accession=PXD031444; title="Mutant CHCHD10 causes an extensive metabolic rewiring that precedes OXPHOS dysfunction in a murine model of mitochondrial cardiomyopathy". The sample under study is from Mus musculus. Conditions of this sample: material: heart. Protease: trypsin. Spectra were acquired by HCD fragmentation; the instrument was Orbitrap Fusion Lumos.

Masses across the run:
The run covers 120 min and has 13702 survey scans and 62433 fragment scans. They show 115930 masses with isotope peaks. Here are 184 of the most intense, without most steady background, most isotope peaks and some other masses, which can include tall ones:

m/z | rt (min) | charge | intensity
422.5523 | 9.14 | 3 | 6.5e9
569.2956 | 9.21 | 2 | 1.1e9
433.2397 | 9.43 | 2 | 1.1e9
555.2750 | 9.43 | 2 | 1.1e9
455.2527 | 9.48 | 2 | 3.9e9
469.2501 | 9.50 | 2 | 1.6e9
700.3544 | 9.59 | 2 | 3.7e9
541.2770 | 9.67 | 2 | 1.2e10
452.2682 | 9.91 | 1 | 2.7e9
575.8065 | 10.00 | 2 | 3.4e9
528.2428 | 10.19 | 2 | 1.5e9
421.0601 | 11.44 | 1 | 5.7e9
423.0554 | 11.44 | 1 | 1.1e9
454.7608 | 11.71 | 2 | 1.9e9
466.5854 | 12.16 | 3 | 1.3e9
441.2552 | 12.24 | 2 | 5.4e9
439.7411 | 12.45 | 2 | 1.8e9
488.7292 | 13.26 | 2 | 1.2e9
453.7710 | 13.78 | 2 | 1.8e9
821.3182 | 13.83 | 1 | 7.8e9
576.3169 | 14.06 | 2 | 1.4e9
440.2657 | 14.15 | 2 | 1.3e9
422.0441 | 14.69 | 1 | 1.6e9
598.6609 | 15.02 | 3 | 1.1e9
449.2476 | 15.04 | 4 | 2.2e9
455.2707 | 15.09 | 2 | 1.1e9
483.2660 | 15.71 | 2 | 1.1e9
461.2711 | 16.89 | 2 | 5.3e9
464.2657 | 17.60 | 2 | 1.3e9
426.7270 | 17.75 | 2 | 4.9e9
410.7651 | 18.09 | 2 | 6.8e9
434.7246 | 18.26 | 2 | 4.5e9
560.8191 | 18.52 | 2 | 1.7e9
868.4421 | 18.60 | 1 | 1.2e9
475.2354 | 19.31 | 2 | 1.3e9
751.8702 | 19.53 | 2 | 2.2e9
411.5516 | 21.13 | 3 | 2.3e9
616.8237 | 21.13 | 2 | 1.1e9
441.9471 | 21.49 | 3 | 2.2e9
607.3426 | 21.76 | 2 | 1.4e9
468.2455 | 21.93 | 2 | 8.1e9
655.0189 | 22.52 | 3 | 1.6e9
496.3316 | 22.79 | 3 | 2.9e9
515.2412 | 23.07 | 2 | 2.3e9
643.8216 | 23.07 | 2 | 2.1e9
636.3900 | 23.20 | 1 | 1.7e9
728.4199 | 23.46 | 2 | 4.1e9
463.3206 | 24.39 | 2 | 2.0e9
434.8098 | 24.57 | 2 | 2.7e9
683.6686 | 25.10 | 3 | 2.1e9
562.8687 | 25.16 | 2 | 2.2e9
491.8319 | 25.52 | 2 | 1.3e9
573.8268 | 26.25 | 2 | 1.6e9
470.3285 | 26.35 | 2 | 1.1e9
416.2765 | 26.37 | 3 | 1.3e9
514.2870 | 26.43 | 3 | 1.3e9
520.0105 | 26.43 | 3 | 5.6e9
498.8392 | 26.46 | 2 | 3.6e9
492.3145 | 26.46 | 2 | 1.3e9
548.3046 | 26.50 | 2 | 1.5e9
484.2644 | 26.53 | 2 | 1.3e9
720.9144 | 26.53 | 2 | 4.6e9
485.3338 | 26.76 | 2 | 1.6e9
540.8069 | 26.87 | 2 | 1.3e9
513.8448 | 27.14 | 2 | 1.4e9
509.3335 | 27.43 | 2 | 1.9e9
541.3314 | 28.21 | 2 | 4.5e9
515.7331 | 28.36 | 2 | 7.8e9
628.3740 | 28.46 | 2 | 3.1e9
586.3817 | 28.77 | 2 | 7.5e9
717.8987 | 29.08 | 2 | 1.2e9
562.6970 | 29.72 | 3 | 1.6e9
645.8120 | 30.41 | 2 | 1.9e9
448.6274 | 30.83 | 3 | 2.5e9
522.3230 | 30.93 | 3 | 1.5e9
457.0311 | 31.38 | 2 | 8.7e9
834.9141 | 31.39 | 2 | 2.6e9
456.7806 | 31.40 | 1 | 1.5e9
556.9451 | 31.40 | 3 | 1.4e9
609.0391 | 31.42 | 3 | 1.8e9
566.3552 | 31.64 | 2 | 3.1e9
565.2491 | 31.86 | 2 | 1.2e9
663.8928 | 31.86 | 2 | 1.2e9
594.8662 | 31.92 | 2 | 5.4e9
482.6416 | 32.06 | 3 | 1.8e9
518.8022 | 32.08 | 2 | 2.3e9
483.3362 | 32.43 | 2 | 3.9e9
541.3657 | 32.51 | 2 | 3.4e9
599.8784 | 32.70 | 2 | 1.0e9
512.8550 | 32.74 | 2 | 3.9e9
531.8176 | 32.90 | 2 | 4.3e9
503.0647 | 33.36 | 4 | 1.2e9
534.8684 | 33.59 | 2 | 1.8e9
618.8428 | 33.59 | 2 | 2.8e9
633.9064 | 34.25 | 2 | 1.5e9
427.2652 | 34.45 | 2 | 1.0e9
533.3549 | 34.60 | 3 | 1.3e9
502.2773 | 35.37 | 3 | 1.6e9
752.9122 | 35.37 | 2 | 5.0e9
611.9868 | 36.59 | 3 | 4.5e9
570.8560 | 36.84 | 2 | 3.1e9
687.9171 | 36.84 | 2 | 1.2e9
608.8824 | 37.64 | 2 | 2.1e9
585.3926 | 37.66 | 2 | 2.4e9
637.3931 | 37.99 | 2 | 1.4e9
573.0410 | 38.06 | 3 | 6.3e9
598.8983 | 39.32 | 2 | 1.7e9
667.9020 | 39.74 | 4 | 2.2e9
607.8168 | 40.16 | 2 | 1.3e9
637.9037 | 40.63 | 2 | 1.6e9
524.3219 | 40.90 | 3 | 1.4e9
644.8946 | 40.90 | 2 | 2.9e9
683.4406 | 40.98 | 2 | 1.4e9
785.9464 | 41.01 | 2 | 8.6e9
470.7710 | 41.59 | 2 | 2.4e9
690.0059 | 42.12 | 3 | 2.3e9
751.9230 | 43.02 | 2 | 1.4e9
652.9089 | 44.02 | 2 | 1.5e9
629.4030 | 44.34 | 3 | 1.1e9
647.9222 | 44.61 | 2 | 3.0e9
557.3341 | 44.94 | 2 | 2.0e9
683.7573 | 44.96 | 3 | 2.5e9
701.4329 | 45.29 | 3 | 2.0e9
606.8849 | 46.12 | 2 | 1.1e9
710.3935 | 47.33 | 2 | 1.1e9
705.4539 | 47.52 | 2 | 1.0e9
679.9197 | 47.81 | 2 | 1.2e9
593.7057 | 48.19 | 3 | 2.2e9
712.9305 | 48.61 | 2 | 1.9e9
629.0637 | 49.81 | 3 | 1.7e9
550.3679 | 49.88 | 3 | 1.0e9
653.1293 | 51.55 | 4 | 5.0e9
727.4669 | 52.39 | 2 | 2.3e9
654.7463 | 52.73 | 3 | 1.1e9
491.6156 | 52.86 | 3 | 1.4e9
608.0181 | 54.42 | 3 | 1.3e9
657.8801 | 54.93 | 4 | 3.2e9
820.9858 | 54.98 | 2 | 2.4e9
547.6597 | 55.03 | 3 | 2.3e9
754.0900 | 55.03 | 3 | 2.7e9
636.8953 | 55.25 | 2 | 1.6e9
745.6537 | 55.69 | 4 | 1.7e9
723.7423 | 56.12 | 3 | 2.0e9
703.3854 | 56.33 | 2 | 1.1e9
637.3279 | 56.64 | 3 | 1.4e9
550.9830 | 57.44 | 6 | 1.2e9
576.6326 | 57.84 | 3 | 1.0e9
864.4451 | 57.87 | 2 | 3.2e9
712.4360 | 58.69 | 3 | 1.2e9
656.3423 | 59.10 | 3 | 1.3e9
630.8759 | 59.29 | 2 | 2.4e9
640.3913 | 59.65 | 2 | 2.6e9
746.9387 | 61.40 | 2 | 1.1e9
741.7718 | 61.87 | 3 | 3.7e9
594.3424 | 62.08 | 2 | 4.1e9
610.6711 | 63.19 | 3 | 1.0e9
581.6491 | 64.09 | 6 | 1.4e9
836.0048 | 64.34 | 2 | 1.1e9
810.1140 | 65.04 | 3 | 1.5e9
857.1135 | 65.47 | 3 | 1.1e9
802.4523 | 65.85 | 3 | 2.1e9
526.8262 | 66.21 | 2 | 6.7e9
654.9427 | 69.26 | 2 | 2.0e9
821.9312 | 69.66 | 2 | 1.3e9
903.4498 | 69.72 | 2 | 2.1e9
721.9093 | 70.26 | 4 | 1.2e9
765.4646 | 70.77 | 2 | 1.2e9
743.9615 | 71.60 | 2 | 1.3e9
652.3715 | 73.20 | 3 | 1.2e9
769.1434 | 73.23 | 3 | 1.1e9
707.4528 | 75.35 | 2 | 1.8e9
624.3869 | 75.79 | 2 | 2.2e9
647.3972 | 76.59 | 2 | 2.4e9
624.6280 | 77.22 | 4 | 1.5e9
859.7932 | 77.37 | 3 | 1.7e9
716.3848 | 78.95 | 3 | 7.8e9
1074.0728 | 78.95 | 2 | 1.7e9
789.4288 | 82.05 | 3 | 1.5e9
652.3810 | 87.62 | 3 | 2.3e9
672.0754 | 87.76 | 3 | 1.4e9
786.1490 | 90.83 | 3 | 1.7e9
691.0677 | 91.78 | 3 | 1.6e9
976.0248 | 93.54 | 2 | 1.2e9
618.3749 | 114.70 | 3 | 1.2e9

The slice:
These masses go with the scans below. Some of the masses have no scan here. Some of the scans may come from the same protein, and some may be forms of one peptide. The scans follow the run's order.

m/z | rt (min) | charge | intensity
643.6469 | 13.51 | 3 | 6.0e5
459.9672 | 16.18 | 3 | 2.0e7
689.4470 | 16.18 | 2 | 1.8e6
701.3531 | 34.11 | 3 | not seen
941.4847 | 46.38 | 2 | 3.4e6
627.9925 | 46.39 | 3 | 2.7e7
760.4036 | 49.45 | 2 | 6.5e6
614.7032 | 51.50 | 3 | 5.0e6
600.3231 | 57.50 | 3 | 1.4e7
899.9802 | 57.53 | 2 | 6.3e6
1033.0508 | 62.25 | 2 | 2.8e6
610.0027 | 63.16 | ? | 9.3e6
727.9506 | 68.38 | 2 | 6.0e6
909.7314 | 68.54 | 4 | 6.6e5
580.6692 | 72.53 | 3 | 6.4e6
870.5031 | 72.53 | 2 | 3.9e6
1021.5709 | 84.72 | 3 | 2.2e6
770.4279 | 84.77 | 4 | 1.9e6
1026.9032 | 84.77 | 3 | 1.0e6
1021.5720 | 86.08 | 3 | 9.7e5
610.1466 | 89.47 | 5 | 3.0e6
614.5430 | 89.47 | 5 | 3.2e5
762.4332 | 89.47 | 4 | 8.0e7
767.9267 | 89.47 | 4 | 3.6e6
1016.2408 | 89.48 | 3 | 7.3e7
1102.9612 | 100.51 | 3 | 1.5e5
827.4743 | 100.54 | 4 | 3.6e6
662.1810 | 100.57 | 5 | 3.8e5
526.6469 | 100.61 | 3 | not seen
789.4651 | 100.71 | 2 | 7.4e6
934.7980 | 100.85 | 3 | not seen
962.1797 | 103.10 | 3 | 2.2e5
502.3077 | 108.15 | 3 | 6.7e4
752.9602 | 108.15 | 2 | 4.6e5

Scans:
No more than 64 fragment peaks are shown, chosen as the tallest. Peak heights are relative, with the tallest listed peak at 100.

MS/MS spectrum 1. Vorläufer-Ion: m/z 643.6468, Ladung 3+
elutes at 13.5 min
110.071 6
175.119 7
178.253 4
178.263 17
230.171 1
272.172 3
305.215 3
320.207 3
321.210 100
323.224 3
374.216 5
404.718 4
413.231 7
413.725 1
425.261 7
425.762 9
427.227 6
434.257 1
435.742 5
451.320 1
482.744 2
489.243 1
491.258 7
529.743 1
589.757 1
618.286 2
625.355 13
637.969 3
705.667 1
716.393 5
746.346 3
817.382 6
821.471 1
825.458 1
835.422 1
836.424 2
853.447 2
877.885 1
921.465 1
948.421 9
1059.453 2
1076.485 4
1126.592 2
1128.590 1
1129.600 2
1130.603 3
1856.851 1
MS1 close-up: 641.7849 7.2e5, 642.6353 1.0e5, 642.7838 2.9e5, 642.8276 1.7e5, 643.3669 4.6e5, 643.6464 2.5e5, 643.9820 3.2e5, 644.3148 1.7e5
What it could be:
1. (tmtpro)-QSVN(-nh3)HQMAQEDAQR (confidence 45%)
2. (tmtpro)-Q(-nh3)SVNHQMAQEDAQR (confidence 25%)
What each peak is for the first candidate: 948.421 -> y8 | 491.258 -> b6 2+ | 175.119 -> y1 | 817.382 -> y7 | 427.227 -> b5 2+ | 110.071 -> H immonium | 716.393 -> b4 | 374.216 -> y3 | 1076.485 -> y9 | 746.346 -> y6 | 637.969 -> parent-NH3 3+ | 305.215 -> whole tag | 482.744 -> b6-NH3 2+ | 618.286 -> y5 | 853.447 -> b5 | 1059.453 -> y9-NH3 | 836.424 -> b5-NH3 | 489.243 -> y4 | 825.458 -> a5 | 529.743 -> y9-H2O 2+

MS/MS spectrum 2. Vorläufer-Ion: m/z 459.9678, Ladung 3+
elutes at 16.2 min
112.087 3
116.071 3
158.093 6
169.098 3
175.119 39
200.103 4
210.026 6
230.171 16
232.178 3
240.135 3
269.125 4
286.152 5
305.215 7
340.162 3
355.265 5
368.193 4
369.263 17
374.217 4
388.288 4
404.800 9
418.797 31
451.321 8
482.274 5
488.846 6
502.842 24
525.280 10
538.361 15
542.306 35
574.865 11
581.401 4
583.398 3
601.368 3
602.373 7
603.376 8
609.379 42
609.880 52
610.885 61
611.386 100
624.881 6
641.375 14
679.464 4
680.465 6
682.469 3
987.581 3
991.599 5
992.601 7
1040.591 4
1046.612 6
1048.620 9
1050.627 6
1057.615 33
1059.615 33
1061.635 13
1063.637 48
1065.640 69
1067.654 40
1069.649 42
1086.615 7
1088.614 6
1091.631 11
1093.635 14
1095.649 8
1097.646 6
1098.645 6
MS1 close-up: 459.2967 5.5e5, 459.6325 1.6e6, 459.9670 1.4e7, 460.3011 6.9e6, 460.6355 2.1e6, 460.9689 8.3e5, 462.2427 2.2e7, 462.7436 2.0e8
What it could be:
1. (tmtpro)-K(tmtpro)VPAAQR (confidence 99%)
What each peak is: 175.119 -> y1 | 542.306 -> y5 | 418.797 -> b2 2+ | 502.842 -> b4 2+ | 369.263 -> b1 2+ | 538.361 -> b5 2+ | 641.375 -> y6 | 525.280 -> y5-NH3 | 305.215 -> whole tag | 158.093 -> y1-NH3 | 286.152 -> y2-NH3 | 374.217 -> y3 | 368.193 -> int PAAQ | 240.135 -> int PAA | 112.087 -> R-NH3 immonium

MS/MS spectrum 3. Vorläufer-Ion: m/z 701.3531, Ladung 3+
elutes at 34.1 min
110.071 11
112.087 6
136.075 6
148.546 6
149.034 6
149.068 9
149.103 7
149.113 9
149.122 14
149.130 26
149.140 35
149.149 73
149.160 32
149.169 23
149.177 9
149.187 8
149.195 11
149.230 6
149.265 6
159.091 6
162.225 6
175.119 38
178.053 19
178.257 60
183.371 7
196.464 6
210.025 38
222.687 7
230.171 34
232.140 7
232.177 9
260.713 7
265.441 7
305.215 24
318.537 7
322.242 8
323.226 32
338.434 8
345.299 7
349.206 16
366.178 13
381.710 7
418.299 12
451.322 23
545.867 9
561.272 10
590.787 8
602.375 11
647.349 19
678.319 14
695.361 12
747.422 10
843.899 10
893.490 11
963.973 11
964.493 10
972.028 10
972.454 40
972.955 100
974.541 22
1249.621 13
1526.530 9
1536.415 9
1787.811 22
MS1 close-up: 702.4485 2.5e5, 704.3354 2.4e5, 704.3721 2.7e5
What it could be: unidentified

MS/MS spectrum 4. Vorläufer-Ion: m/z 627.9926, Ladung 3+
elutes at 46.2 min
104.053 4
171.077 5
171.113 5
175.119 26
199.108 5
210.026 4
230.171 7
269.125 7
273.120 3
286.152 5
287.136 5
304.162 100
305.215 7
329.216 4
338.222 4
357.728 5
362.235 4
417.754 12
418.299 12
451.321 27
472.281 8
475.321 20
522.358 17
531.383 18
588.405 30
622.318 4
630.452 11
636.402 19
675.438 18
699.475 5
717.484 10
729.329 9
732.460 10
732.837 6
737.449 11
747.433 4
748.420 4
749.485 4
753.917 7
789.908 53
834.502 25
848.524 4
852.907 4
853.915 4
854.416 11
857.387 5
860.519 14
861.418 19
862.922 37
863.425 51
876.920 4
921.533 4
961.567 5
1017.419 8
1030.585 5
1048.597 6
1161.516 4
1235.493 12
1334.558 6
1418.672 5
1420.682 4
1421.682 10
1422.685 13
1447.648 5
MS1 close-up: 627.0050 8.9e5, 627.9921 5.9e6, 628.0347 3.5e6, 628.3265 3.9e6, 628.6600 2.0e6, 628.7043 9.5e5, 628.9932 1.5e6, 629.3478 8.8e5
What it could be:
1. (tmtpro)-LLVSMC(cam)QGNRDER (confidence 99%)
What each peak is: 304.162 -> y2 | 789.908 -> b11 2+ | 175.119 -> y1 | 531.383 -> b2 | 418.299 -> b1 | 1235.493 -> y10-NH3 | 630.452 -> b3 | 717.484 -> b4 | 729.329 -> y6-NH3 | 1017.419 -> y8-NH3 | 305.215 -> whole tag | 732.837 -> y12 2+ | 1334.558 -> y11-NH3 | 287.136 -> y2-NH3 | 699.475 -> b4-H2O | 857.387 -> y7-NH3 | 1447.648 -> y12-NH3 | 286.152 -> y2-H2O | 848.524 -> b5 | 622.318 -> parent-NH3 3+ | 104.053 -> M immonium
Another precursor seems to contribute: (tmtpro)-GLLSGQTSPTNAK(tmtpro), charge 3, m/z 628.04; its peaks: 451.321 -> y1 | 475.321 -> b2 | 522.358 -> y2 | 588.405 -> b3 | 636.402 -> y3 | 675.438 -> b4 | 732.460 -> b5 | 737.449 -> y4 | 834.502 -> y5 | 860.519 -> b6 | 921.533 -> y6 | 961.567 -> b7 | 1048.597 -> b8

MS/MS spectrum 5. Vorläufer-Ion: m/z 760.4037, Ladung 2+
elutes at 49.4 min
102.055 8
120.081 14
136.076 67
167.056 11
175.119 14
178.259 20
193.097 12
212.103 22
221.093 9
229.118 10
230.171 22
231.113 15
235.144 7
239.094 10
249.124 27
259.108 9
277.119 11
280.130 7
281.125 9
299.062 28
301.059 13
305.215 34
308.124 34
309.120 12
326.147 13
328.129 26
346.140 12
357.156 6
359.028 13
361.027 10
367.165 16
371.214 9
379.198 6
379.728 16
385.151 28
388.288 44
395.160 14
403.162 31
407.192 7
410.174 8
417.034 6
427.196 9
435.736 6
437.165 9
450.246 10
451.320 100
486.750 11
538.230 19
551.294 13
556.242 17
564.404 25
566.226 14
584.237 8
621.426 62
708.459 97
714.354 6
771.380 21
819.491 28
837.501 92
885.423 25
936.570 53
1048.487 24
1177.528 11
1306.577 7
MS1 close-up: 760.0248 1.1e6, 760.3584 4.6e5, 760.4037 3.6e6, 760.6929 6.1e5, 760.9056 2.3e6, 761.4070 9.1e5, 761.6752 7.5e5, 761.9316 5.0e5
What it could be:
1. EFSGYVESGLK(tmtpro) (confidence 99%)
What each peak is: 451.320 -> y1 | 708.459 -> y4 | 837.501 -> y5 | 136.076 -> Y immonium | 621.426 -> y3 | 936.570 -> y6 | 308.124 -> int SGY | 305.215 -> whole tag | 403.162 -> b4-H2O | 819.491 -> y5-H2O | 249.124 -> a2 | 564.404 -> y2 | 556.242 -> a5 | 120.081 -> F immonium | 566.226 -> b5-H2O | 346.140 -> b3-H2O | 193.097 -> int GY-CO | 277.119 -> b2 | 229.118 -> int VE | 259.108 -> b2-H2O | 221.093 -> int GY | 584.237 -> b5 | 102.055 -> a1 | 407.192 -> int SGYV

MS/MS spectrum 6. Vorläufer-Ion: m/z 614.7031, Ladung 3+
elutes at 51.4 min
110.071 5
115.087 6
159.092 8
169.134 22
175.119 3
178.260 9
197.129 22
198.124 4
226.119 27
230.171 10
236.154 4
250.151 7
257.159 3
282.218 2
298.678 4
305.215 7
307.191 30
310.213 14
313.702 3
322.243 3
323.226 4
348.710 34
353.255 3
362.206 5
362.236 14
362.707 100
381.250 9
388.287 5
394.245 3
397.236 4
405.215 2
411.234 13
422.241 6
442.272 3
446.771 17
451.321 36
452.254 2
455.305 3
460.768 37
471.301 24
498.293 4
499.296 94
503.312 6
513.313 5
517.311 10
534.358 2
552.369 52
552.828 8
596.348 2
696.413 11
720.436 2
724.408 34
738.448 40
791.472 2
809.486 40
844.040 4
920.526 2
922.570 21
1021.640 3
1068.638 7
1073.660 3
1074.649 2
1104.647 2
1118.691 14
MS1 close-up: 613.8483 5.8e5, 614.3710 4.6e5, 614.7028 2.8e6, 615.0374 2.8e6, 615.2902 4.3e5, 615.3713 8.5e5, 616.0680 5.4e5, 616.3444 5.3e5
What it could be:
1. (tmtpro)-GHPQPVIAWTK(tmtpro) (confidence 99%)
What each peak is: 362.707 -> b4 2+ | 499.296 -> b2 | 552.369 -> y2 | 809.486 -> y4 | 738.448 -> y3 | 460.768 -> b6 2+ | 451.321 -> y1 | 724.408 -> b4 | 226.119 -> int PQ | 471.301 -> a2 | 169.134 -> int PV-CO | 197.129 -> int PV | 922.570 -> y5 | 1118.691 -> y7 | 310.213 -> int PVI | 362.236 -> b1 | 411.234 -> b5 2+ | 696.413 -> a4 | 517.311 -> b7 2+ | 381.250 -> int PVIA | 552.828 -> b8 2+ | 159.092 -> W immonium | 250.151 -> b2 2+ | 305.215 -> whole tag | 422.241 -> int PQPV | 110.071 -> H immonium | 198.124 -> int PQ-CO | 298.678 -> b3 2+ | 1021.640 -> y6 | 452.254 -> b6-NH3 2+ | 791.472 -> y4-H2O | 596.348 -> b3 | 920.526 -> b6 | 1104.647 -> b8 | 720.436 -> y3-H2O | 534.358 -> y2-H2O

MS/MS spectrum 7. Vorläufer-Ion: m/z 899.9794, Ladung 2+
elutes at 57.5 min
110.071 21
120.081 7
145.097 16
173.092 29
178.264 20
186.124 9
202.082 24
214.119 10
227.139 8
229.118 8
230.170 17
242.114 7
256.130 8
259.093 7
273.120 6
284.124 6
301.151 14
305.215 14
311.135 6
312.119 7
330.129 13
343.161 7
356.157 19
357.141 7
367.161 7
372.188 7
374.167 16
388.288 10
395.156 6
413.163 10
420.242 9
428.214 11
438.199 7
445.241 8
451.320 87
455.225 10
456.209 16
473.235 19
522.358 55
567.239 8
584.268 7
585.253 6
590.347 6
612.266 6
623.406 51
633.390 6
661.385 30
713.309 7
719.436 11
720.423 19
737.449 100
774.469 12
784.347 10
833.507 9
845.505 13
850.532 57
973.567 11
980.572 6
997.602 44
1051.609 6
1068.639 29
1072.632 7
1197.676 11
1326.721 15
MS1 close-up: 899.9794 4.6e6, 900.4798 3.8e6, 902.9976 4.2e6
What it could be:
1. TASNVEEAFINTAK(tmtpro) (confidence 99%)
What each peak is: 737.449 -> y4 | 451.320 -> y1 | 850.532 -> y5 | 522.358 -> y2 | 623.406 -> y3 | 997.602 -> y6 | 173.092 -> b2 | 1068.639 -> y7 | 202.082 -> int SN | 720.423 -> y4-NH3 | 473.235 -> b5 | 356.157 -> b4-H2O | 374.167 -> b4 | 456.209 -> b5-NH3 | 145.097 -> a2 | 1326.721 -> y9 | 301.151 -> int SNV | 305.215 -> whole tag | 330.129 -> int EEA | 719.436 -> y4-H2O | 1197.676 -> y8 | 784.347 -> b8-H2O | 214.119 -> int NV | 455.225 -> b5-H2O | 186.124 -> int NV-CO | 833.507 -> y5-NH3 | 445.241 -> a5 | 229.118 -> int VE | 120.081 -> F immonium | 312.119 -> int EEA-H2O | 357.141 -> b4-NH3 | 372.188 -> int ASNV | 343.161 -> int NVE | 242.114 -> b3-H2O | 713.309 -> b7-H2O | 584.268 -> b6-H2O | 259.093 -> int EE | 980.572 -> y6-NH3 | 273.120 -> int ASN | 585.253 -> b6-NH3 | 1051.609 -> y7-NH3

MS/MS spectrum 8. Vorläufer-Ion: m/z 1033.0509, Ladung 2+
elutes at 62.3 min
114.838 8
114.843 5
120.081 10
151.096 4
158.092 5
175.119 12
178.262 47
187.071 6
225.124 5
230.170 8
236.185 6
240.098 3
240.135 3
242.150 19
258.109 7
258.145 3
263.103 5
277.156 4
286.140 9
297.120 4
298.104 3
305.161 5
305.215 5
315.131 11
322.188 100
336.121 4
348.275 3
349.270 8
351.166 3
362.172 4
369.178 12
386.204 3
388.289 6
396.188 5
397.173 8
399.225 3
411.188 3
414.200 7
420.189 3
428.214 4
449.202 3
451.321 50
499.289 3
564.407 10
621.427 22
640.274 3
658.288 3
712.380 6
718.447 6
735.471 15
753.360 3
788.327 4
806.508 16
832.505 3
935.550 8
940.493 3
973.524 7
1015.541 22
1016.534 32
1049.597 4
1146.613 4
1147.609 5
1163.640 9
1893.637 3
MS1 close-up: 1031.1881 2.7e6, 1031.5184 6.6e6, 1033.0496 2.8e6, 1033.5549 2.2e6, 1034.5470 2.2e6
What it could be:
1. IQEGVFDINNEANGIK(tmtpro) (confidence 99%)
What each peak is: 451.321 -> y1 | 621.427 -> y3 | 242.150 -> b2 | 806.508 -> y5 | 735.471 -> y4 | 315.131 -> int QEG | 120.081 -> F immonium | 564.407 -> y2 | 1163.640 -> y8 | 286.140 -> int EGV | 935.550 -> y6 | 414.200 -> int QEGV | 718.447 -> y4-NH3 | 305.215 -> whole tag | 225.124 -> b2-NH3 | 1147.609 -> y8-NH3 isotope | 1146.613 -> y8-NH3 | 297.120 -> int QEG-H2O | 1049.597 -> y7 | 428.214 -> b4 | 362.172 -> int VFD | 411.188 -> b4-NH3

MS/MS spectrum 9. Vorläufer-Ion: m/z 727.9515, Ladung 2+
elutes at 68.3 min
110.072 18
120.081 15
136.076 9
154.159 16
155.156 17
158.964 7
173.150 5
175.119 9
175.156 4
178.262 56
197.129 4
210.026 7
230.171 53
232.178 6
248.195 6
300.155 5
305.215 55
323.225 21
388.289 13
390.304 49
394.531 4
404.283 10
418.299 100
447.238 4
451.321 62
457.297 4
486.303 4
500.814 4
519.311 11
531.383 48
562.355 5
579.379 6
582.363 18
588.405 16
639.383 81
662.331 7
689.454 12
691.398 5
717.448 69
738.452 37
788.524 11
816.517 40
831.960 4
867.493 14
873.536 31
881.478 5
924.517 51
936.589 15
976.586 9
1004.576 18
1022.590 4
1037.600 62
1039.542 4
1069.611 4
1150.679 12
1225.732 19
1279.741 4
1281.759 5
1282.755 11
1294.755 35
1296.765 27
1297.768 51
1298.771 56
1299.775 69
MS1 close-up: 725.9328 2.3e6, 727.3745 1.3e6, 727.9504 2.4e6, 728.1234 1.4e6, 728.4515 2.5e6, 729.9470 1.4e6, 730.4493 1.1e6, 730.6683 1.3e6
What it could be:
1. (tmtpro)-ILGEVGMK(tmtpro) (confidence 99%)
What each peak is: 418.299 -> b1 | 639.383 -> y3 | 717.448 -> b4 | 451.321 -> y1 | 1037.600 -> y7 | 305.215 -> whole tag | 924.517 -> y6 | 390.304 -> a1 | 531.383 -> b2 | 816.517 -> b5 | 738.452 -> y4 | 873.536 -> b6 | 1004.576 -> b7 | 582.363 -> y2 | 588.405 -> b3 | 867.493 -> y5 | 689.454 -> a4 | 788.524 -> a5 | 976.586 -> a7 | 300.155 -> int LGE

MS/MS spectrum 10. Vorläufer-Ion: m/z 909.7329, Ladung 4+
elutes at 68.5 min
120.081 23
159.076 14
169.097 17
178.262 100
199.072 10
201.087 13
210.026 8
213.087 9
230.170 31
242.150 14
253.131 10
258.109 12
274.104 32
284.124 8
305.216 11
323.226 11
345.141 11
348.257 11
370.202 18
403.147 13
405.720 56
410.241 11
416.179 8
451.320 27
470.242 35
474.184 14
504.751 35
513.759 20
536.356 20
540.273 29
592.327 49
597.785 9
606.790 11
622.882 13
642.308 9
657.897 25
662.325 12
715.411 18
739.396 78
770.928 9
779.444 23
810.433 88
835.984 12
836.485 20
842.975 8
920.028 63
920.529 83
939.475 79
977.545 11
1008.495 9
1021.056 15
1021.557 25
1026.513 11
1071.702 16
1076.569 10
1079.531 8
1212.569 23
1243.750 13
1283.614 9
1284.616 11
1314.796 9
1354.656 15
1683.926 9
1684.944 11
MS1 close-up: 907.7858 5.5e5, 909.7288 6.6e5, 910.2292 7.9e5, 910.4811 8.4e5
What it could be:
1. (tmtpro)-GTEFAESADAALQSDPALQDAGDTSK(tmtpro)K(tmtpro) (confidence 99%)
What each peak is: 810.433 -> b5 | 920.529 -> y12 2+ isotope | 939.475 -> b6 | 739.396 -> b4 | 920.028 -> y12 2+ | 592.327 -> b3 | 274.104 -> int SAD | 451.320 -> y1 | 1021.557 -> y14 2+ isotope | 657.897 -> y7 2+ | 779.444 -> y9 2+ | 120.081 -> F immonium | 1212.569 -> b9 | 536.356 -> y4 2+ | 836.485 -> y10 2+ isotope | 715.411 -> y8 2+ | 169.097 -> int PA | 1071.702 -> y4 | 1354.656 -> b11 | 1021.056 -> y14 2+ | 242.150 -> int LQ | 159.076 -> int SA | 1243.750 -> y6 | 201.087 -> int AE | 403.147 -> int ESAD | 835.984 -> y10 2+ | 258.109 -> int ADA | 1284.616 -> b10 isotope | 1026.513 -> b7 | 977.545 -> y13 2+ | 305.216 -> whole tag | 410.241 -> int PALQ | 345.141 -> int SADA | 1076.569 -> y15-NH3 2+ | 1008.495 -> b7-H2O | 1283.614 -> b10 | 770.928 -> y9-NH3 2+ | 213.087 -> int DP | 1314.796 -> y7 | 1079.531 -> b8-H2O | 284.124 -> int DPA

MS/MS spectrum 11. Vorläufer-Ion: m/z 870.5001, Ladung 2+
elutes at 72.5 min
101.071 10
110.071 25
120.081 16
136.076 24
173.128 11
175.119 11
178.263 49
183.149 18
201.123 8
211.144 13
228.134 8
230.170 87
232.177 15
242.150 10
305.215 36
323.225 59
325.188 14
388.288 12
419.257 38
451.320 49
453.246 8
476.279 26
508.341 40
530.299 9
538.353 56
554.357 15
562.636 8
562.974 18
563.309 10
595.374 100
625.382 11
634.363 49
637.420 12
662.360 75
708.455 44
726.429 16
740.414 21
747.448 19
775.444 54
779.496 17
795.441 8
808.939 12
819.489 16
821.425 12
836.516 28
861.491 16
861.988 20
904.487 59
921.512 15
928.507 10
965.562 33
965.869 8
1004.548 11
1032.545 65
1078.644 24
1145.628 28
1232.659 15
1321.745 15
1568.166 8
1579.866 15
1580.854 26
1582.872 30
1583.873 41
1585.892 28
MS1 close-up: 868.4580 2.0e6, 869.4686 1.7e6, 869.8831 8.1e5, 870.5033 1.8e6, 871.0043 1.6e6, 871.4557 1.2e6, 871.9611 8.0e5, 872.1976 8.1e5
What it could be:
1. (tmtpro)-NGWLEQISGK(tmtpro) (confidence 99%)
What each peak is: 595.374 -> y3 | 662.360 -> b3 | 1032.545 -> b6 | 904.487 -> b5 | 775.444 -> b4 | 451.320 -> y1 | 634.363 -> a3 | 708.455 -> y4 | 508.341 -> y2 | 419.257 -> b1 | 305.215 -> whole tag | 965.562 -> y6 | 1145.628 -> b7 | 836.516 -> y5 | 476.279 -> b2 | 1078.644 -> y7 | 861.988 -> parent-NH3 2+ | 747.448 -> a4 | 861.491 -> parent-H2O 2+ | 819.489 -> y5-NH3 | 1232.659 -> b8 | 1321.745 -> y9 | 1004.548 -> a6 | 173.128 -> int IS-CO | 242.150 -> int QI | 101.071 -> Q immonium | 201.123 -> int IS

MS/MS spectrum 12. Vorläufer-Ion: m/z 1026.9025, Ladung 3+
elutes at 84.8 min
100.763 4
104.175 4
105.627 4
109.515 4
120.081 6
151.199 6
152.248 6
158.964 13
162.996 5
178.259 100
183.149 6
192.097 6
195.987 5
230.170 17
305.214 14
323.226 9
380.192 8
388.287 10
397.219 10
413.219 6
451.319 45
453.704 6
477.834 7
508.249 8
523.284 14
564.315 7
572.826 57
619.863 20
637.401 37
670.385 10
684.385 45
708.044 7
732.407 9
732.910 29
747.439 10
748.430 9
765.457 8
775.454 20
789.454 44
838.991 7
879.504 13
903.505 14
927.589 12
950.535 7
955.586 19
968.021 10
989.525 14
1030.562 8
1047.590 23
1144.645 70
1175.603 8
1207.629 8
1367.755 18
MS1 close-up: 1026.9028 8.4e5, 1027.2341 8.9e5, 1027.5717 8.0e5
What it could be:
1. (tmtpro)-W(diox)K(tmtpro)PWEPLVEEPPANQWK(tmtpro) (confidence 90%)
What each peak is: 1144.645 -> y7 | 572.826 -> y7 2+ | 684.385 -> b5 2+ | 451.319 -> y1 | 789.454 -> b7 2+ | 637.401 -> y2 | 732.910 -> b6 2+ | 1047.590 -> y6 | 619.863 -> b4 2+ | 955.586 -> b2 | 1367.755 -> b5 | 903.505 -> b9 2+ | 305.214 -> whole tag | 523.284 -> b1 | 879.504 -> y4 | 927.589 -> a2 | 968.021 -> b10 2+ | 748.430 -> y3-NH3 | 508.249 -> int PPANQ | 380.192 -> int PPAN | 765.457 -> y3 | 1030.562 -> y6-NH3 | 838.991 -> b8 2+ | 564.315 -> y7-NH3 2+ | 950.535 -> y5

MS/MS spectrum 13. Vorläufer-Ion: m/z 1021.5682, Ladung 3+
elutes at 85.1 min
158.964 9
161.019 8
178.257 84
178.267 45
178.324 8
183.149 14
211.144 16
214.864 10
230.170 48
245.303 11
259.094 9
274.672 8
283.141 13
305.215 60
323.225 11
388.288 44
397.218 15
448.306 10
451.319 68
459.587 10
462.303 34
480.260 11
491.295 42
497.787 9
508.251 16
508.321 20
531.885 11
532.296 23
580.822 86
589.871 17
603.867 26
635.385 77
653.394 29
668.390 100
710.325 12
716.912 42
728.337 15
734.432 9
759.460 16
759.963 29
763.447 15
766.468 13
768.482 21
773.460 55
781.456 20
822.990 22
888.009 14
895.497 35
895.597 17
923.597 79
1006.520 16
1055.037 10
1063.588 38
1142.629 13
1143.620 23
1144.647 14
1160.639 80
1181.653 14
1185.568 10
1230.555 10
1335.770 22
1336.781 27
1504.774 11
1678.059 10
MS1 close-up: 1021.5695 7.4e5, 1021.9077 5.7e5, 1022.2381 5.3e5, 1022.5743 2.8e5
What it could be:
1. (tmtpro)-WK(tmtpro)PWEPLVEEPPANQW(ox)K(tmtpro) (confidence 90%)
What each peak is: 668.390 -> b5 2+ | 580.822 -> y7 2+ | 1160.639 -> y7 | 923.597 -> b2 | 635.385 -> y2-H2O | 451.319 -> y1 | 305.215 -> whole tag | 773.460 -> b7 2+ | 716.912 -> b6 2+ | 491.295 -> b1 | 1063.588 -> y6 | 895.497 -> y4 | 462.303 -> b2 2+ | 653.394 -> y2 | 1336.781 -> b5 isotope | 603.867 -> b4 2+ | 532.296 -> y6 2+ | 1143.620 -> y7-NH3 | 822.990 -> b8 2+ | 1335.770 -> b5 | 781.456 -> y3 | 895.597 -> a2 | 211.144 -> int PL | 508.251 -> int PPANQ | 763.447 -> y3-H2O | 183.149 -> int PL-CO | 283.141 -> int PAN | 710.325 -> int PPANQW(ox) | 259.094 -> int EE

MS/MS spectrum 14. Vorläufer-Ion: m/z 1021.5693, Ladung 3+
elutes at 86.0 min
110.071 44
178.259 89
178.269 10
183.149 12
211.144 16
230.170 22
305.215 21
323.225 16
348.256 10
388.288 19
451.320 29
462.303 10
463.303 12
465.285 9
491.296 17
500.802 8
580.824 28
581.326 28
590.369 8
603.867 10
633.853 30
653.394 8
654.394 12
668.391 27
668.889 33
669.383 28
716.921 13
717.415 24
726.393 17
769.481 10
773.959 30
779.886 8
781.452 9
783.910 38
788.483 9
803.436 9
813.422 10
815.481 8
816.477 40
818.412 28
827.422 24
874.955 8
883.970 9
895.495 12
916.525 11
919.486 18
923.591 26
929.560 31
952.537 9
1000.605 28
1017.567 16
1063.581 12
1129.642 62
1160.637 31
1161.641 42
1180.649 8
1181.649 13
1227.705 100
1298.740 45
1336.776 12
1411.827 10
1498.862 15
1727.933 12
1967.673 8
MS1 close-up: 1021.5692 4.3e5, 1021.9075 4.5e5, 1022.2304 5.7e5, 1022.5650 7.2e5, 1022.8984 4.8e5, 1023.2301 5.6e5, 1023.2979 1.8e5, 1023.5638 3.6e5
The same precursor as scan 13. Shared peaks include that scan's b6 2+, y1, y2, y3, y4, y6, y7 and y7 2+.
What it could be:
1. (tmtpro)-WK(tmtpro)PWEPLVEEPPANQW(ox)K(tmtpro) (confidence 90%)
What each peak is: 1161.641 -> y7 isotope | 668.889 -> b5 2+ isotope | 1160.637 -> y7 | 451.320 -> y1 | 580.824 -> y7 2+ | 581.326 -> y7 2+ isotope | 668.391 -> b5 2+ | 923.591 -> b2 | 305.215 -> whole tag | 491.296 -> b1 | 716.921 -> b6 2+ | 1727.933 -> y12 | 463.303 -> a1 | 895.495 -> y4 | 1063.581 -> y6 | 462.303 -> b2 2+ | 603.867 -> b4 2+ | 781.452 -> y3 | 653.394 -> y2

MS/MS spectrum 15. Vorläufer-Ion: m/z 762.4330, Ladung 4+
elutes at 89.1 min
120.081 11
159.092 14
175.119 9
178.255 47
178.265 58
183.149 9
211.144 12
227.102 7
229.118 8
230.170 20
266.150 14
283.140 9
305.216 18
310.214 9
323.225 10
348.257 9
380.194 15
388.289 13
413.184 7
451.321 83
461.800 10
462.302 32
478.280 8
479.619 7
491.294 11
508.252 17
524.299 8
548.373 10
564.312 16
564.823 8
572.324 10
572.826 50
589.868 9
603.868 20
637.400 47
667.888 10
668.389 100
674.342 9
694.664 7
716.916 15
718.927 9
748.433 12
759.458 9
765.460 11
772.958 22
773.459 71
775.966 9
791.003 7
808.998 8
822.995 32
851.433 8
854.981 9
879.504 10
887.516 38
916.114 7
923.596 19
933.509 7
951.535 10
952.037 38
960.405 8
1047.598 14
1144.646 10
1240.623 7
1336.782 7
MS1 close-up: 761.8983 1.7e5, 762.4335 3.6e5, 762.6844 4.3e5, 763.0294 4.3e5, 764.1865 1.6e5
Against scan 13, this peptide measures about 15.98 Da lighter. Shared peaks include scan 13's b2, b2 2+, b4 2+, b5 2+, b6 2+, b7 2+, b8 2+ and y1. Shifted by that mass, divided by the ion's charge: scan 13's y2 to 637.400, y3 to 765.460, y4 to 879.504, y6 to 1047.598, y6 2+ to 524.299.
What it could be:
1. (tmtpro)-WK(tmtpro)PWEPLVEEPPANQWK(tmtpro) (confidence 99%)
What each peak is: 668.389 -> b5 2+ | 451.321 -> y1 | 773.459 -> b7 2+ | 572.826 -> y7 2+ | 637.400 -> y2 | 887.516 -> b9 2+ | 952.037 -> b10 2+ | 822.995 -> b8 2+ | 462.302 -> b2 2+ | 603.868 -> b4 2+ | 923.596 -> b2 | 305.216 -> whole tag | 508.252 -> int PPANQ | 564.312 -> y7-NH3 2+ | 716.916 -> b6 2+ | 380.194 -> int PPAN | 266.150 -> int PPA | 159.092 -> W immonium | 1047.598 -> y6 | 211.144 -> int PL | 748.433 -> y3-NH3 | 491.294 -> b1 | 765.460 -> y3 | 1144.646 -> y7 | 879.504 -> y4 | 183.149 -> int PL-CO | 283.140 -> int PAN | 310.214 -> int PLV | 524.299 -> y6 2+ | 229.118 -> int VE | 933.509 -> y5-NH3 | 413.184 -> int PWE | 227.102 -> int EP

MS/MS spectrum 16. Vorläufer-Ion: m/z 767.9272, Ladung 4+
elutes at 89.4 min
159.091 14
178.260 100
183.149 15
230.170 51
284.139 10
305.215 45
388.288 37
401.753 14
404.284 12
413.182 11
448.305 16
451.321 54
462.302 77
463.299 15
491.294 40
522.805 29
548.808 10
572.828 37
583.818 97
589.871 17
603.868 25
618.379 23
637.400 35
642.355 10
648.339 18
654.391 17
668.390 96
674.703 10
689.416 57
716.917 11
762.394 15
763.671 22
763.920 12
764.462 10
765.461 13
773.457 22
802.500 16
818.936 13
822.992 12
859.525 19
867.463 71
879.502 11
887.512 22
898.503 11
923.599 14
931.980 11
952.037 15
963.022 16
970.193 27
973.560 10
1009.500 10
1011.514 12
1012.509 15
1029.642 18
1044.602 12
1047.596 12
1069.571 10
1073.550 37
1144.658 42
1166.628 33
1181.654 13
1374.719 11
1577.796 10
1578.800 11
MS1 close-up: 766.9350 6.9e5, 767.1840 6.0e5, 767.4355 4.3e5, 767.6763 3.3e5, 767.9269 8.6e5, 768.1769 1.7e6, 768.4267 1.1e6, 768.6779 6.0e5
Relative to scan 15, the neutral mass is about 21.98 Da heavier. Recurring here: scan 15's b8 2+, b9 2+, y1, y2, y3, y4, y6 and y7 2+. Shifted by that mass, divided by the ion's charge: scan 15's b10 2+ to 963.022.
What it could be:
1. (tmtpro)-WK(tmtpro)PWEPLVEEPPANQWK(tmtpro) and a sodium ion in place of a proton (+21.982 Da), position not fixed by the fragments (confidence 90%)
What each peak is: 668.390 -> b5 2+ | 462.302 -> b2 2+ | 867.463 -> y12 2+ | 451.321 -> y1 | 305.215 -> whole tag | 491.294 -> b1 | 572.828 -> y7 2+ | 1073.550 -> y15 2+ | 637.400 -> y2 | 603.868 -> b4 2+ | 887.512 -> b9 2+ | 773.457 -> b7 2+ | 763.671 -> parent-NH3 4+ | 648.339 -> y8 2+ | 963.022 -> b10 2+ | 463.299 -> a1 | 762.394 -> y10 2+ | 923.599 -> b2 | 159.091 -> W immonium | 765.461 -> y3 | 818.936 -> y11 2+ | 1047.596 -> y6 | 822.992 -> b8 2+ | 763.920 -> parent-NH3 4+ isotope | 879.502 -> y4 | 716.917 -> b6 2+ | 413.182 -> int PWE | 931.980 -> y13 2+ | 284.139 -> int PW

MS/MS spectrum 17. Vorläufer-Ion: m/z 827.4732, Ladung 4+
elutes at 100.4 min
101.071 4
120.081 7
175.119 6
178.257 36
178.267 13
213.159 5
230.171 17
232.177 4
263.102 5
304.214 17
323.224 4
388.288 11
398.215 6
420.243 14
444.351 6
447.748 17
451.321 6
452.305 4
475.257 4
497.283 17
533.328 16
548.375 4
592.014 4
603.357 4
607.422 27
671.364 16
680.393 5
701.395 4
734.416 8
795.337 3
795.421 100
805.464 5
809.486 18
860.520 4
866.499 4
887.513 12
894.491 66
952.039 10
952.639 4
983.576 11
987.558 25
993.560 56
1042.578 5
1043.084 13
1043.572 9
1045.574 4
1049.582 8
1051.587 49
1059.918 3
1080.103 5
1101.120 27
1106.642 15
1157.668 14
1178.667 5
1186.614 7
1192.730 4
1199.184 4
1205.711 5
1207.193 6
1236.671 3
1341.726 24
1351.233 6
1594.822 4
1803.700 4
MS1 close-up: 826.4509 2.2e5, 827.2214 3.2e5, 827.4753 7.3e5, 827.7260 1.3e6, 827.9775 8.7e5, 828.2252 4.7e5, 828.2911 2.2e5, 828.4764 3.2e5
What it could be:
1. (tmtpro)-DLFDVVIVQAEK(tmtpro)PNFFNDK(tmtpro)R (confidence 99%)
What each peak is: 795.421 -> b4 | 894.491 -> b5 | 993.560 -> b6 | 1051.587 -> y12 2+ | 1101.120 -> y13 2+ | 607.422 -> y2 | 987.558 -> y11 2+ | 1341.726 -> y8 | 304.214 -> y2 2+ | 671.364 -> y8 2+ | 533.328 -> b2 | 1106.642 -> b7 | 420.243 -> b1 | 1157.668 -> y14 2+ | 887.513 -> y9 2+ | 952.039 -> y10 2+ | 734.416 -> y13 3+ | 120.081 -> F immonium | 175.119 -> y1 | 1207.193 -> y15 2+ | 213.159 -> int VI | 680.393 -> b3 | 263.102 -> int FD | 1042.578 -> y12-H2O 2+ | 1205.711 -> b8 | 701.395 -> y12 3+ | 592.014 -> y9 3+ | 101.071 -> Q immonium | 866.499 -> a5 | 475.257 -> int LFDV

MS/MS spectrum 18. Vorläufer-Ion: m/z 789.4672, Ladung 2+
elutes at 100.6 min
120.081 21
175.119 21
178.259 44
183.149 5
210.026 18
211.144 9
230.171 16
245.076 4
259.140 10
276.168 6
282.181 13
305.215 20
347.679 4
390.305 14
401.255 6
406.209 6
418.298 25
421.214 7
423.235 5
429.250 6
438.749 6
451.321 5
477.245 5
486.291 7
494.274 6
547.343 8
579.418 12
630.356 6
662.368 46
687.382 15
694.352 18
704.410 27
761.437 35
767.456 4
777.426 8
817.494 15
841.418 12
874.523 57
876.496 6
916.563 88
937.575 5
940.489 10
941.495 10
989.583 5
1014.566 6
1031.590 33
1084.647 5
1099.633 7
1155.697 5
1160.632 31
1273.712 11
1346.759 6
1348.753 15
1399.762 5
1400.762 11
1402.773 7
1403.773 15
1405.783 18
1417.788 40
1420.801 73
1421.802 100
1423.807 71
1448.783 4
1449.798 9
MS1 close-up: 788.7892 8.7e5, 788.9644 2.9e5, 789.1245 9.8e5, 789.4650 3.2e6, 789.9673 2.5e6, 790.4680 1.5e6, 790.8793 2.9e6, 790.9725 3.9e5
What it could be:
1. (tmtpro)-LEDVLPLAFTR (confidence 99%)
What each peak is: 916.563 -> y8 | 874.523 -> b5 | 662.368 -> b3 | 761.437 -> b4 | 1031.590 -> y9 | 1160.632 -> y10 | 704.410 -> y6 | 418.298 -> b1 | 120.081 -> F immonium | 175.119 -> y1 | 305.215 -> whole tag | 817.494 -> y7 | 687.382 -> y6-NH3 | 390.305 -> a1 | 282.181 -> int PLA | 259.140 -> y2-NH3 | 211.144 -> int LP | 547.343 -> b2 | 429.250 -> int PLAF | 494.274 -> y4 | 276.168 -> y2 | 406.209 -> y3-NH3 | 1014.566 -> y9-NH3 | 423.235 -> y3 | 1155.697 -> b8 | 183.149 -> int LP-CO | 477.245 -> y4-NH3 | 245.076 -> int ED

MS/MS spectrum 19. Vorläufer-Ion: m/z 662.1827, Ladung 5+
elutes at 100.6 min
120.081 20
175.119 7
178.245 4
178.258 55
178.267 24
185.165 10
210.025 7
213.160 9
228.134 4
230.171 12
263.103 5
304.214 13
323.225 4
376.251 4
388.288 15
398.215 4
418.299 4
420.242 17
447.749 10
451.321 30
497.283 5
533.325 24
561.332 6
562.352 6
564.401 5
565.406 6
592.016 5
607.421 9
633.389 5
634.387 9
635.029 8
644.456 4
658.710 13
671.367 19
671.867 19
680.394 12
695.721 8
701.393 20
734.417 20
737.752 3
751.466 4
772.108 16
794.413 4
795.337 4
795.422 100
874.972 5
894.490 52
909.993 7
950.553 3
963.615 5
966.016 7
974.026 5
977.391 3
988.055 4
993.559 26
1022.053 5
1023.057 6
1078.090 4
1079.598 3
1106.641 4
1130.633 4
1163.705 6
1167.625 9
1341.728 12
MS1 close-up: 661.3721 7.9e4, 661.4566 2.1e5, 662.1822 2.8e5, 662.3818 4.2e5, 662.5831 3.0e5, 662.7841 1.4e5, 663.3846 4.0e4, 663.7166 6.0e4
The same neutral mass as scan 17, in a different charge state and at about the same time. Shared peaks include that scan's y1, y2, y2 2+, y8, y8 2+, y9 3+, y12 3+ and y13 3+.
What it could be:
1. (tmtpro)-DLFDVVIVQAEK(tmtpro)PNFFNDK(tmtpro)R (confidence 99%)
What each peak is: 795.422 -> b4 | 894.490 -> b5 | 993.559 -> b6 | 533.325 -> b2 | 701.393 -> y12 3+ | 120.081 -> F immonium | 734.417 -> y13 3+ | 671.867 -> y8 2+ isotope | 671.367 -> y8 2+ | 420.242 -> b1 | 772.108 -> y14 3+ | 304.214 -> y2 2+ | 658.710 -> y11 3+ | 680.394 -> b3 | 1341.728 -> y8 | 185.165 -> int VI-CO | 213.160 -> int VI | 607.421 -> y2 | 635.029 -> y10 3+ | 175.119 -> y1 | 562.352 -> int EK(tmtpro) | 592.016 -> y9 3+ | 633.389 -> int AEK(tmtpro) | 263.103 -> int FD | 228.134 -> int VQ | 1106.641 -> b7 | 1130.633 -> y6

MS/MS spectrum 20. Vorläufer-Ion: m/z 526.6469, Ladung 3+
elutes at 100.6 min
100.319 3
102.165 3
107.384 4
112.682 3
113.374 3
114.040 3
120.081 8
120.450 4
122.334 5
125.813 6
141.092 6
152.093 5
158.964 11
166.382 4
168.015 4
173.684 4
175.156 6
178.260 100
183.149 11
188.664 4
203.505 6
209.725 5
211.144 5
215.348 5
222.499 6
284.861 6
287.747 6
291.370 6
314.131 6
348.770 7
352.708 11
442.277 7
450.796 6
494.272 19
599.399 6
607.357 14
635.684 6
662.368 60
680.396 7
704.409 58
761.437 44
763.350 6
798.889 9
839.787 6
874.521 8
The same neutral mass as scan 18, at another charge and at about the same time. The peaks in common include that scan's b3, b4, b5, y4 and y6.
What it could be:
1. (tmtpro)-LEDVLPLAFTR (confidence 99%)
What each peak is: 662.368 -> b3 | 704.409 -> y6 | 761.437 -> b4 | 494.272 -> y4 | 607.357 -> y5 | 352.708 -> y6 2+ | 183.149 -> int LP-CO | 874.521 -> b5 | 120.081 -> F immonium | 211.144 -> int LP

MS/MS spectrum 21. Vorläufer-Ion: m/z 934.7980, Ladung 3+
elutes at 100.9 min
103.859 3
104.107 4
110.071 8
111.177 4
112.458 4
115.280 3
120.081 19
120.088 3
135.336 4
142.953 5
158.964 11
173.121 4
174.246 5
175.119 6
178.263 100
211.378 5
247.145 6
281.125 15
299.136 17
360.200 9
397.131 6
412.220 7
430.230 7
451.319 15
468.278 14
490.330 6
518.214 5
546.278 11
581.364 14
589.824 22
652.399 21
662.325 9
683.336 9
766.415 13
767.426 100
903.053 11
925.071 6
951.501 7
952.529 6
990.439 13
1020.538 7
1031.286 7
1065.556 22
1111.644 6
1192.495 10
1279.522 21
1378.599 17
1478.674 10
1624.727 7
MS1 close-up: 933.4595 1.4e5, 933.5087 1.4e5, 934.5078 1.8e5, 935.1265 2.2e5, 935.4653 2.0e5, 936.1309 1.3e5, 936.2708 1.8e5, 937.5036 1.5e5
What it could be:
1. (tmtpro)-YLADPSNLFVVSSDFC(cam)HWGQR (confidence 99%)
What each peak is: 767.426 -> b4 | 1065.556 -> b7 | 1279.522 -> y10 | 652.399 -> b3 | 120.081 -> F immonium | 1378.599 -> y11 | 299.136 -> int PSN | 281.125 -> int PSN-H2O | 468.278 -> b1 | 581.364 -> b2 | 990.439 -> y7 | 546.278 -> y4 | 1192.495 -> y9 | 683.336 -> y5 | 360.200 -> y3 | 110.071 -> H immonium | 951.501 -> b6 | 1624.727 -> y13 | 412.220 -> int PSNL | 175.119 -> y1 | 247.145 -> int FV

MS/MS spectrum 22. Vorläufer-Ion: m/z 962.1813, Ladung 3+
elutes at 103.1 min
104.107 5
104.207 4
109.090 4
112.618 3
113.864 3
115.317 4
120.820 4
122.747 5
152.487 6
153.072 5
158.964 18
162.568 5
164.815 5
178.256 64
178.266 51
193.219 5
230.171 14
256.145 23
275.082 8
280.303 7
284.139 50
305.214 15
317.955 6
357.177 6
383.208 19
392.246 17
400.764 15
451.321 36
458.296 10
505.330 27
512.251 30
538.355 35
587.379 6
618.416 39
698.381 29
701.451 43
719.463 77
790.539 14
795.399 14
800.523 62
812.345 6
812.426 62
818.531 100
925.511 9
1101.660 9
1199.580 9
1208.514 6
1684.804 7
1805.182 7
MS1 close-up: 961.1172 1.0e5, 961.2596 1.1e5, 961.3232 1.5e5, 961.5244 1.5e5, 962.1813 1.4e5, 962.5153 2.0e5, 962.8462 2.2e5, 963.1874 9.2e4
What it could be:
1. (tmtpro)-SILTVPWVELGGEC(cam)NINC(cam)SK(tmtpro) (confidence 99%)
What each peak is: 818.531 -> b5 | 719.463 -> b4 | 800.523 -> b5-H2O | 812.426 -> y4 | 284.139 -> int PW | 701.451 -> b4-H2O | 618.416 -> b3 | 451.321 -> y1 | 538.355 -> y2 | 512.251 -> int PWVE | 698.381 -> y3 | 505.330 -> b2 | 256.145 -> int PW-CO | 383.208 -> int VPW | 392.246 -> b1 | 305.214 -> whole tag | 795.399 -> y4-NH3 | 790.539 -> a5 | 1101.660 -> b7 | 1199.580 -> y7 | 925.511 -> y5 | 275.082 -> int C(cam)N | 1684.804 -> y12 | 357.177 -> int ELGG

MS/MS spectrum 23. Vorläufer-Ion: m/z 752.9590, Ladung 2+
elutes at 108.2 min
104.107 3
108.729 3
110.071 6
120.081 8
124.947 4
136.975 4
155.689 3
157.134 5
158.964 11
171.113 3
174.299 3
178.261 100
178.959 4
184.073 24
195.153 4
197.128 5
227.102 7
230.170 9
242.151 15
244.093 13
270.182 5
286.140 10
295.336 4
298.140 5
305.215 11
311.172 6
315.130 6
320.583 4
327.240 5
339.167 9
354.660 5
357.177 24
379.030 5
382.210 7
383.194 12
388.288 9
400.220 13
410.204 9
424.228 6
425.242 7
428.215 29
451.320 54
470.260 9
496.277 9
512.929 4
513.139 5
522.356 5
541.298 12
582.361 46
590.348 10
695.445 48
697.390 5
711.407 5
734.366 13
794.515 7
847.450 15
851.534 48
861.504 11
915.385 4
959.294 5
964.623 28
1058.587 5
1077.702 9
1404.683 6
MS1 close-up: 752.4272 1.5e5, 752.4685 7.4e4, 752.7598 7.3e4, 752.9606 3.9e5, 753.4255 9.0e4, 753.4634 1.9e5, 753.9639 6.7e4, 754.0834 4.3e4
What it could be:
1. ADGLAILGVLMK(tmtpro) (confidence 99%)
What each peak is: 451.320 -> y1 | 695.445 -> y3 | 851.534 -> y5 | 582.361 -> y2 | 428.215 -> b5 | 964.623 -> y6 | 357.177 -> b4 | 242.151 -> int GLA | 244.093 -> b3 | 400.220 -> a5 | 541.298 -> b6 | 305.215 -> whole tag | 286.140 -> int DGL | 1077.702 -> y7 | 410.204 -> b5-H2O | 339.167 -> b4-H2O | 794.515 -> y4 | 270.182 -> int LGV | 711.407 -> b8 | 171.113 -> int GL

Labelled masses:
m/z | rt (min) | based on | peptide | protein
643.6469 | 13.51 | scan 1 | (tmtpro)-QSVN(-nh3)HQMAQEDAQR (only a guess) | Anxa7, if the peptide is right
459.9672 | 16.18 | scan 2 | (tmtpro)-K(tmtpro)VPAAQR | Hp1bp3
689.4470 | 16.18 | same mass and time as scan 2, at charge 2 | (tmtpro)-K(tmtpro)VPAAQR | Hp1bp3
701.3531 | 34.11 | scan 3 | unlabelled | -
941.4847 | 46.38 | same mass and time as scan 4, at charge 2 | (tmtpro)-LLVSMC(cam)QGNRDER | Anxa7
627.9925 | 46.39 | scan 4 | (tmtpro)-LLVSMC(cam)QGNRDER | Anxa7
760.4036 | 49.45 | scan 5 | EFSGYVESGLK(tmtpro) | Anxa7
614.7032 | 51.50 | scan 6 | (tmtpro)-GHPQPVIAWTK(tmtpro) | Pxdn
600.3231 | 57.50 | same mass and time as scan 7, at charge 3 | TASNVEEAFINTAK(tmtpro) | Rab2a
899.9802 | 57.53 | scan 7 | TASNVEEAFINTAK(tmtpro) | Rab2a
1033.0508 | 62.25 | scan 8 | IQEGVFDINNEANGIK(tmtpro) | Rab2a
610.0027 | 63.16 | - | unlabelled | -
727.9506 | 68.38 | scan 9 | (tmtpro)-ILGEVGMK(tmtpro) | Pxdn
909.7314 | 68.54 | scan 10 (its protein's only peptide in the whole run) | (tmtpro)-GTEFAESADAALQSDPALQDAGDTSK(tmtpro)K(tmtpro) | Gypc (rests on one peptide)
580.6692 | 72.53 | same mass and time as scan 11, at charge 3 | (tmtpro)-NGWLEQISGK(tmtpro) | Hp1bp3
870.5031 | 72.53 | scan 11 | (tmtpro)-NGWLEQISGK(tmtpro) | Hp1bp3
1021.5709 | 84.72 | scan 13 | (tmtpro)-WK(tmtpro)PWEPLVEEPPANQW(ox)K(tmtpro) | Ndufa5
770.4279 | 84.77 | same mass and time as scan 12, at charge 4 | (tmtpro)-W(diox)K(tmtpro)PWEPLVEEPPANQWK(tmtpro) | Ndufa5
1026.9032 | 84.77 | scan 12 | (tmtpro)-W(diox)K(tmtpro)PWEPLVEEPPANQWK(tmtpro) | Ndufa5
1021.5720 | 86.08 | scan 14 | (tmtpro)-WK(tmtpro)PWEPLVEEPPANQW(ox)K(tmtpro) | Ndufa5
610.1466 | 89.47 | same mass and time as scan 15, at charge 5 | (tmtpro)-WK(tmtpro)PWEPLVEEPPANQWK(tmtpro) | Ndufa5
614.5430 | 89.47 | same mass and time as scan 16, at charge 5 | (tmtpro)-WK(tmtpro)PWEPLVEEPPANQWK(tmtpro) and a sodium ion in place of a proton (+21.982 Da), position not fixed by the fragments | Ndufa5
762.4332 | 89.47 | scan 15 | (tmtpro)-WK(tmtpro)PWEPLVEEPPANQWK(tmtpro) | Ndufa5
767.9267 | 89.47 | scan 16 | (tmtpro)-WK(tmtpro)PWEPLVEEPPANQWK(tmtpro) with a sodium ion in place of a proton (+21.982 Da) (unlocalised) | Ndufa5
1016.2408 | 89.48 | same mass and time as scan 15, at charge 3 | (tmtpro)-WK(tmtpro)PWEPLVEEPPANQWK(tmtpro) | Ndufa5
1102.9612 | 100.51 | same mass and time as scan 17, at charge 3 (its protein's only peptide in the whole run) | (tmtpro)-DLFDVVIVQAEK(tmtpro)PNFFNDK(tmtpro)R | Nt5dc3 (rests on one peptide)
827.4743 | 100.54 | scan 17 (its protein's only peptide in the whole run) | (tmtpro)-DLFDVVIVQAEK(tmtpro)PNFFNDK(tmtpro)R | Nt5dc3 (rests on one peptide)
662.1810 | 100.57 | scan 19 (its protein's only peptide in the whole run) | (tmtpro)-DLFDVVIVQAEK(tmtpro)PNFFNDK(tmtpro)R | Nt5dc3 (rests on one peptide)
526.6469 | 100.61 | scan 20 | (tmtpro)-LEDVLPLAFTR | Hp1bp3
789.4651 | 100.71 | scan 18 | (tmtpro)-LEDVLPLAFTR | Hp1bp3
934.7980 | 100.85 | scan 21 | (tmtpro)-YLADPSNLFVVSSDFC(cam)HWGQR | Memo1
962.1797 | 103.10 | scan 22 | (tmtpro)-SILTVPWVELGGEC(cam)NINC(cam)SK(tmtpro) | Osbpl9
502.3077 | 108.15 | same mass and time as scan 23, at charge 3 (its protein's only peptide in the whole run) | ADGLAILGVLMK(tmtpro) | Ca1 (rests on one peptide)
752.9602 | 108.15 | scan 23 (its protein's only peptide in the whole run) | ADGLAILGVLMK(tmtpro) | Ca1 (rests on one peptide)

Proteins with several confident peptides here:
- Scans 2, 11, 18 and 20: 3 peptides of Heterochromatin protein 1-binding protein 3 (Hp1bp3, Q3TEA8). These scans cover residues 259-269, 394-403 and 483-489 of its 554 residues.
- Scans 4 and 5: 2 peptides of Annexin A7 (Anxa7, Q07076). These scans cover residues 297-309 and 373-383 of its 463 residues. Scan 1 may belong here too.
- Scans 6 and 9: 2 peptides of Peroxidasin homolog (Pxdn, Q3UQ28). These scans cover residues 455-465 and 1035-1042 of its 1475 residues.
- Scans 7 and 8: 2 peptides of Ras-related protein Rab-2A (Rab2a, P53994). These scans cover residues 152-165 and 171-186 of its 212 residues.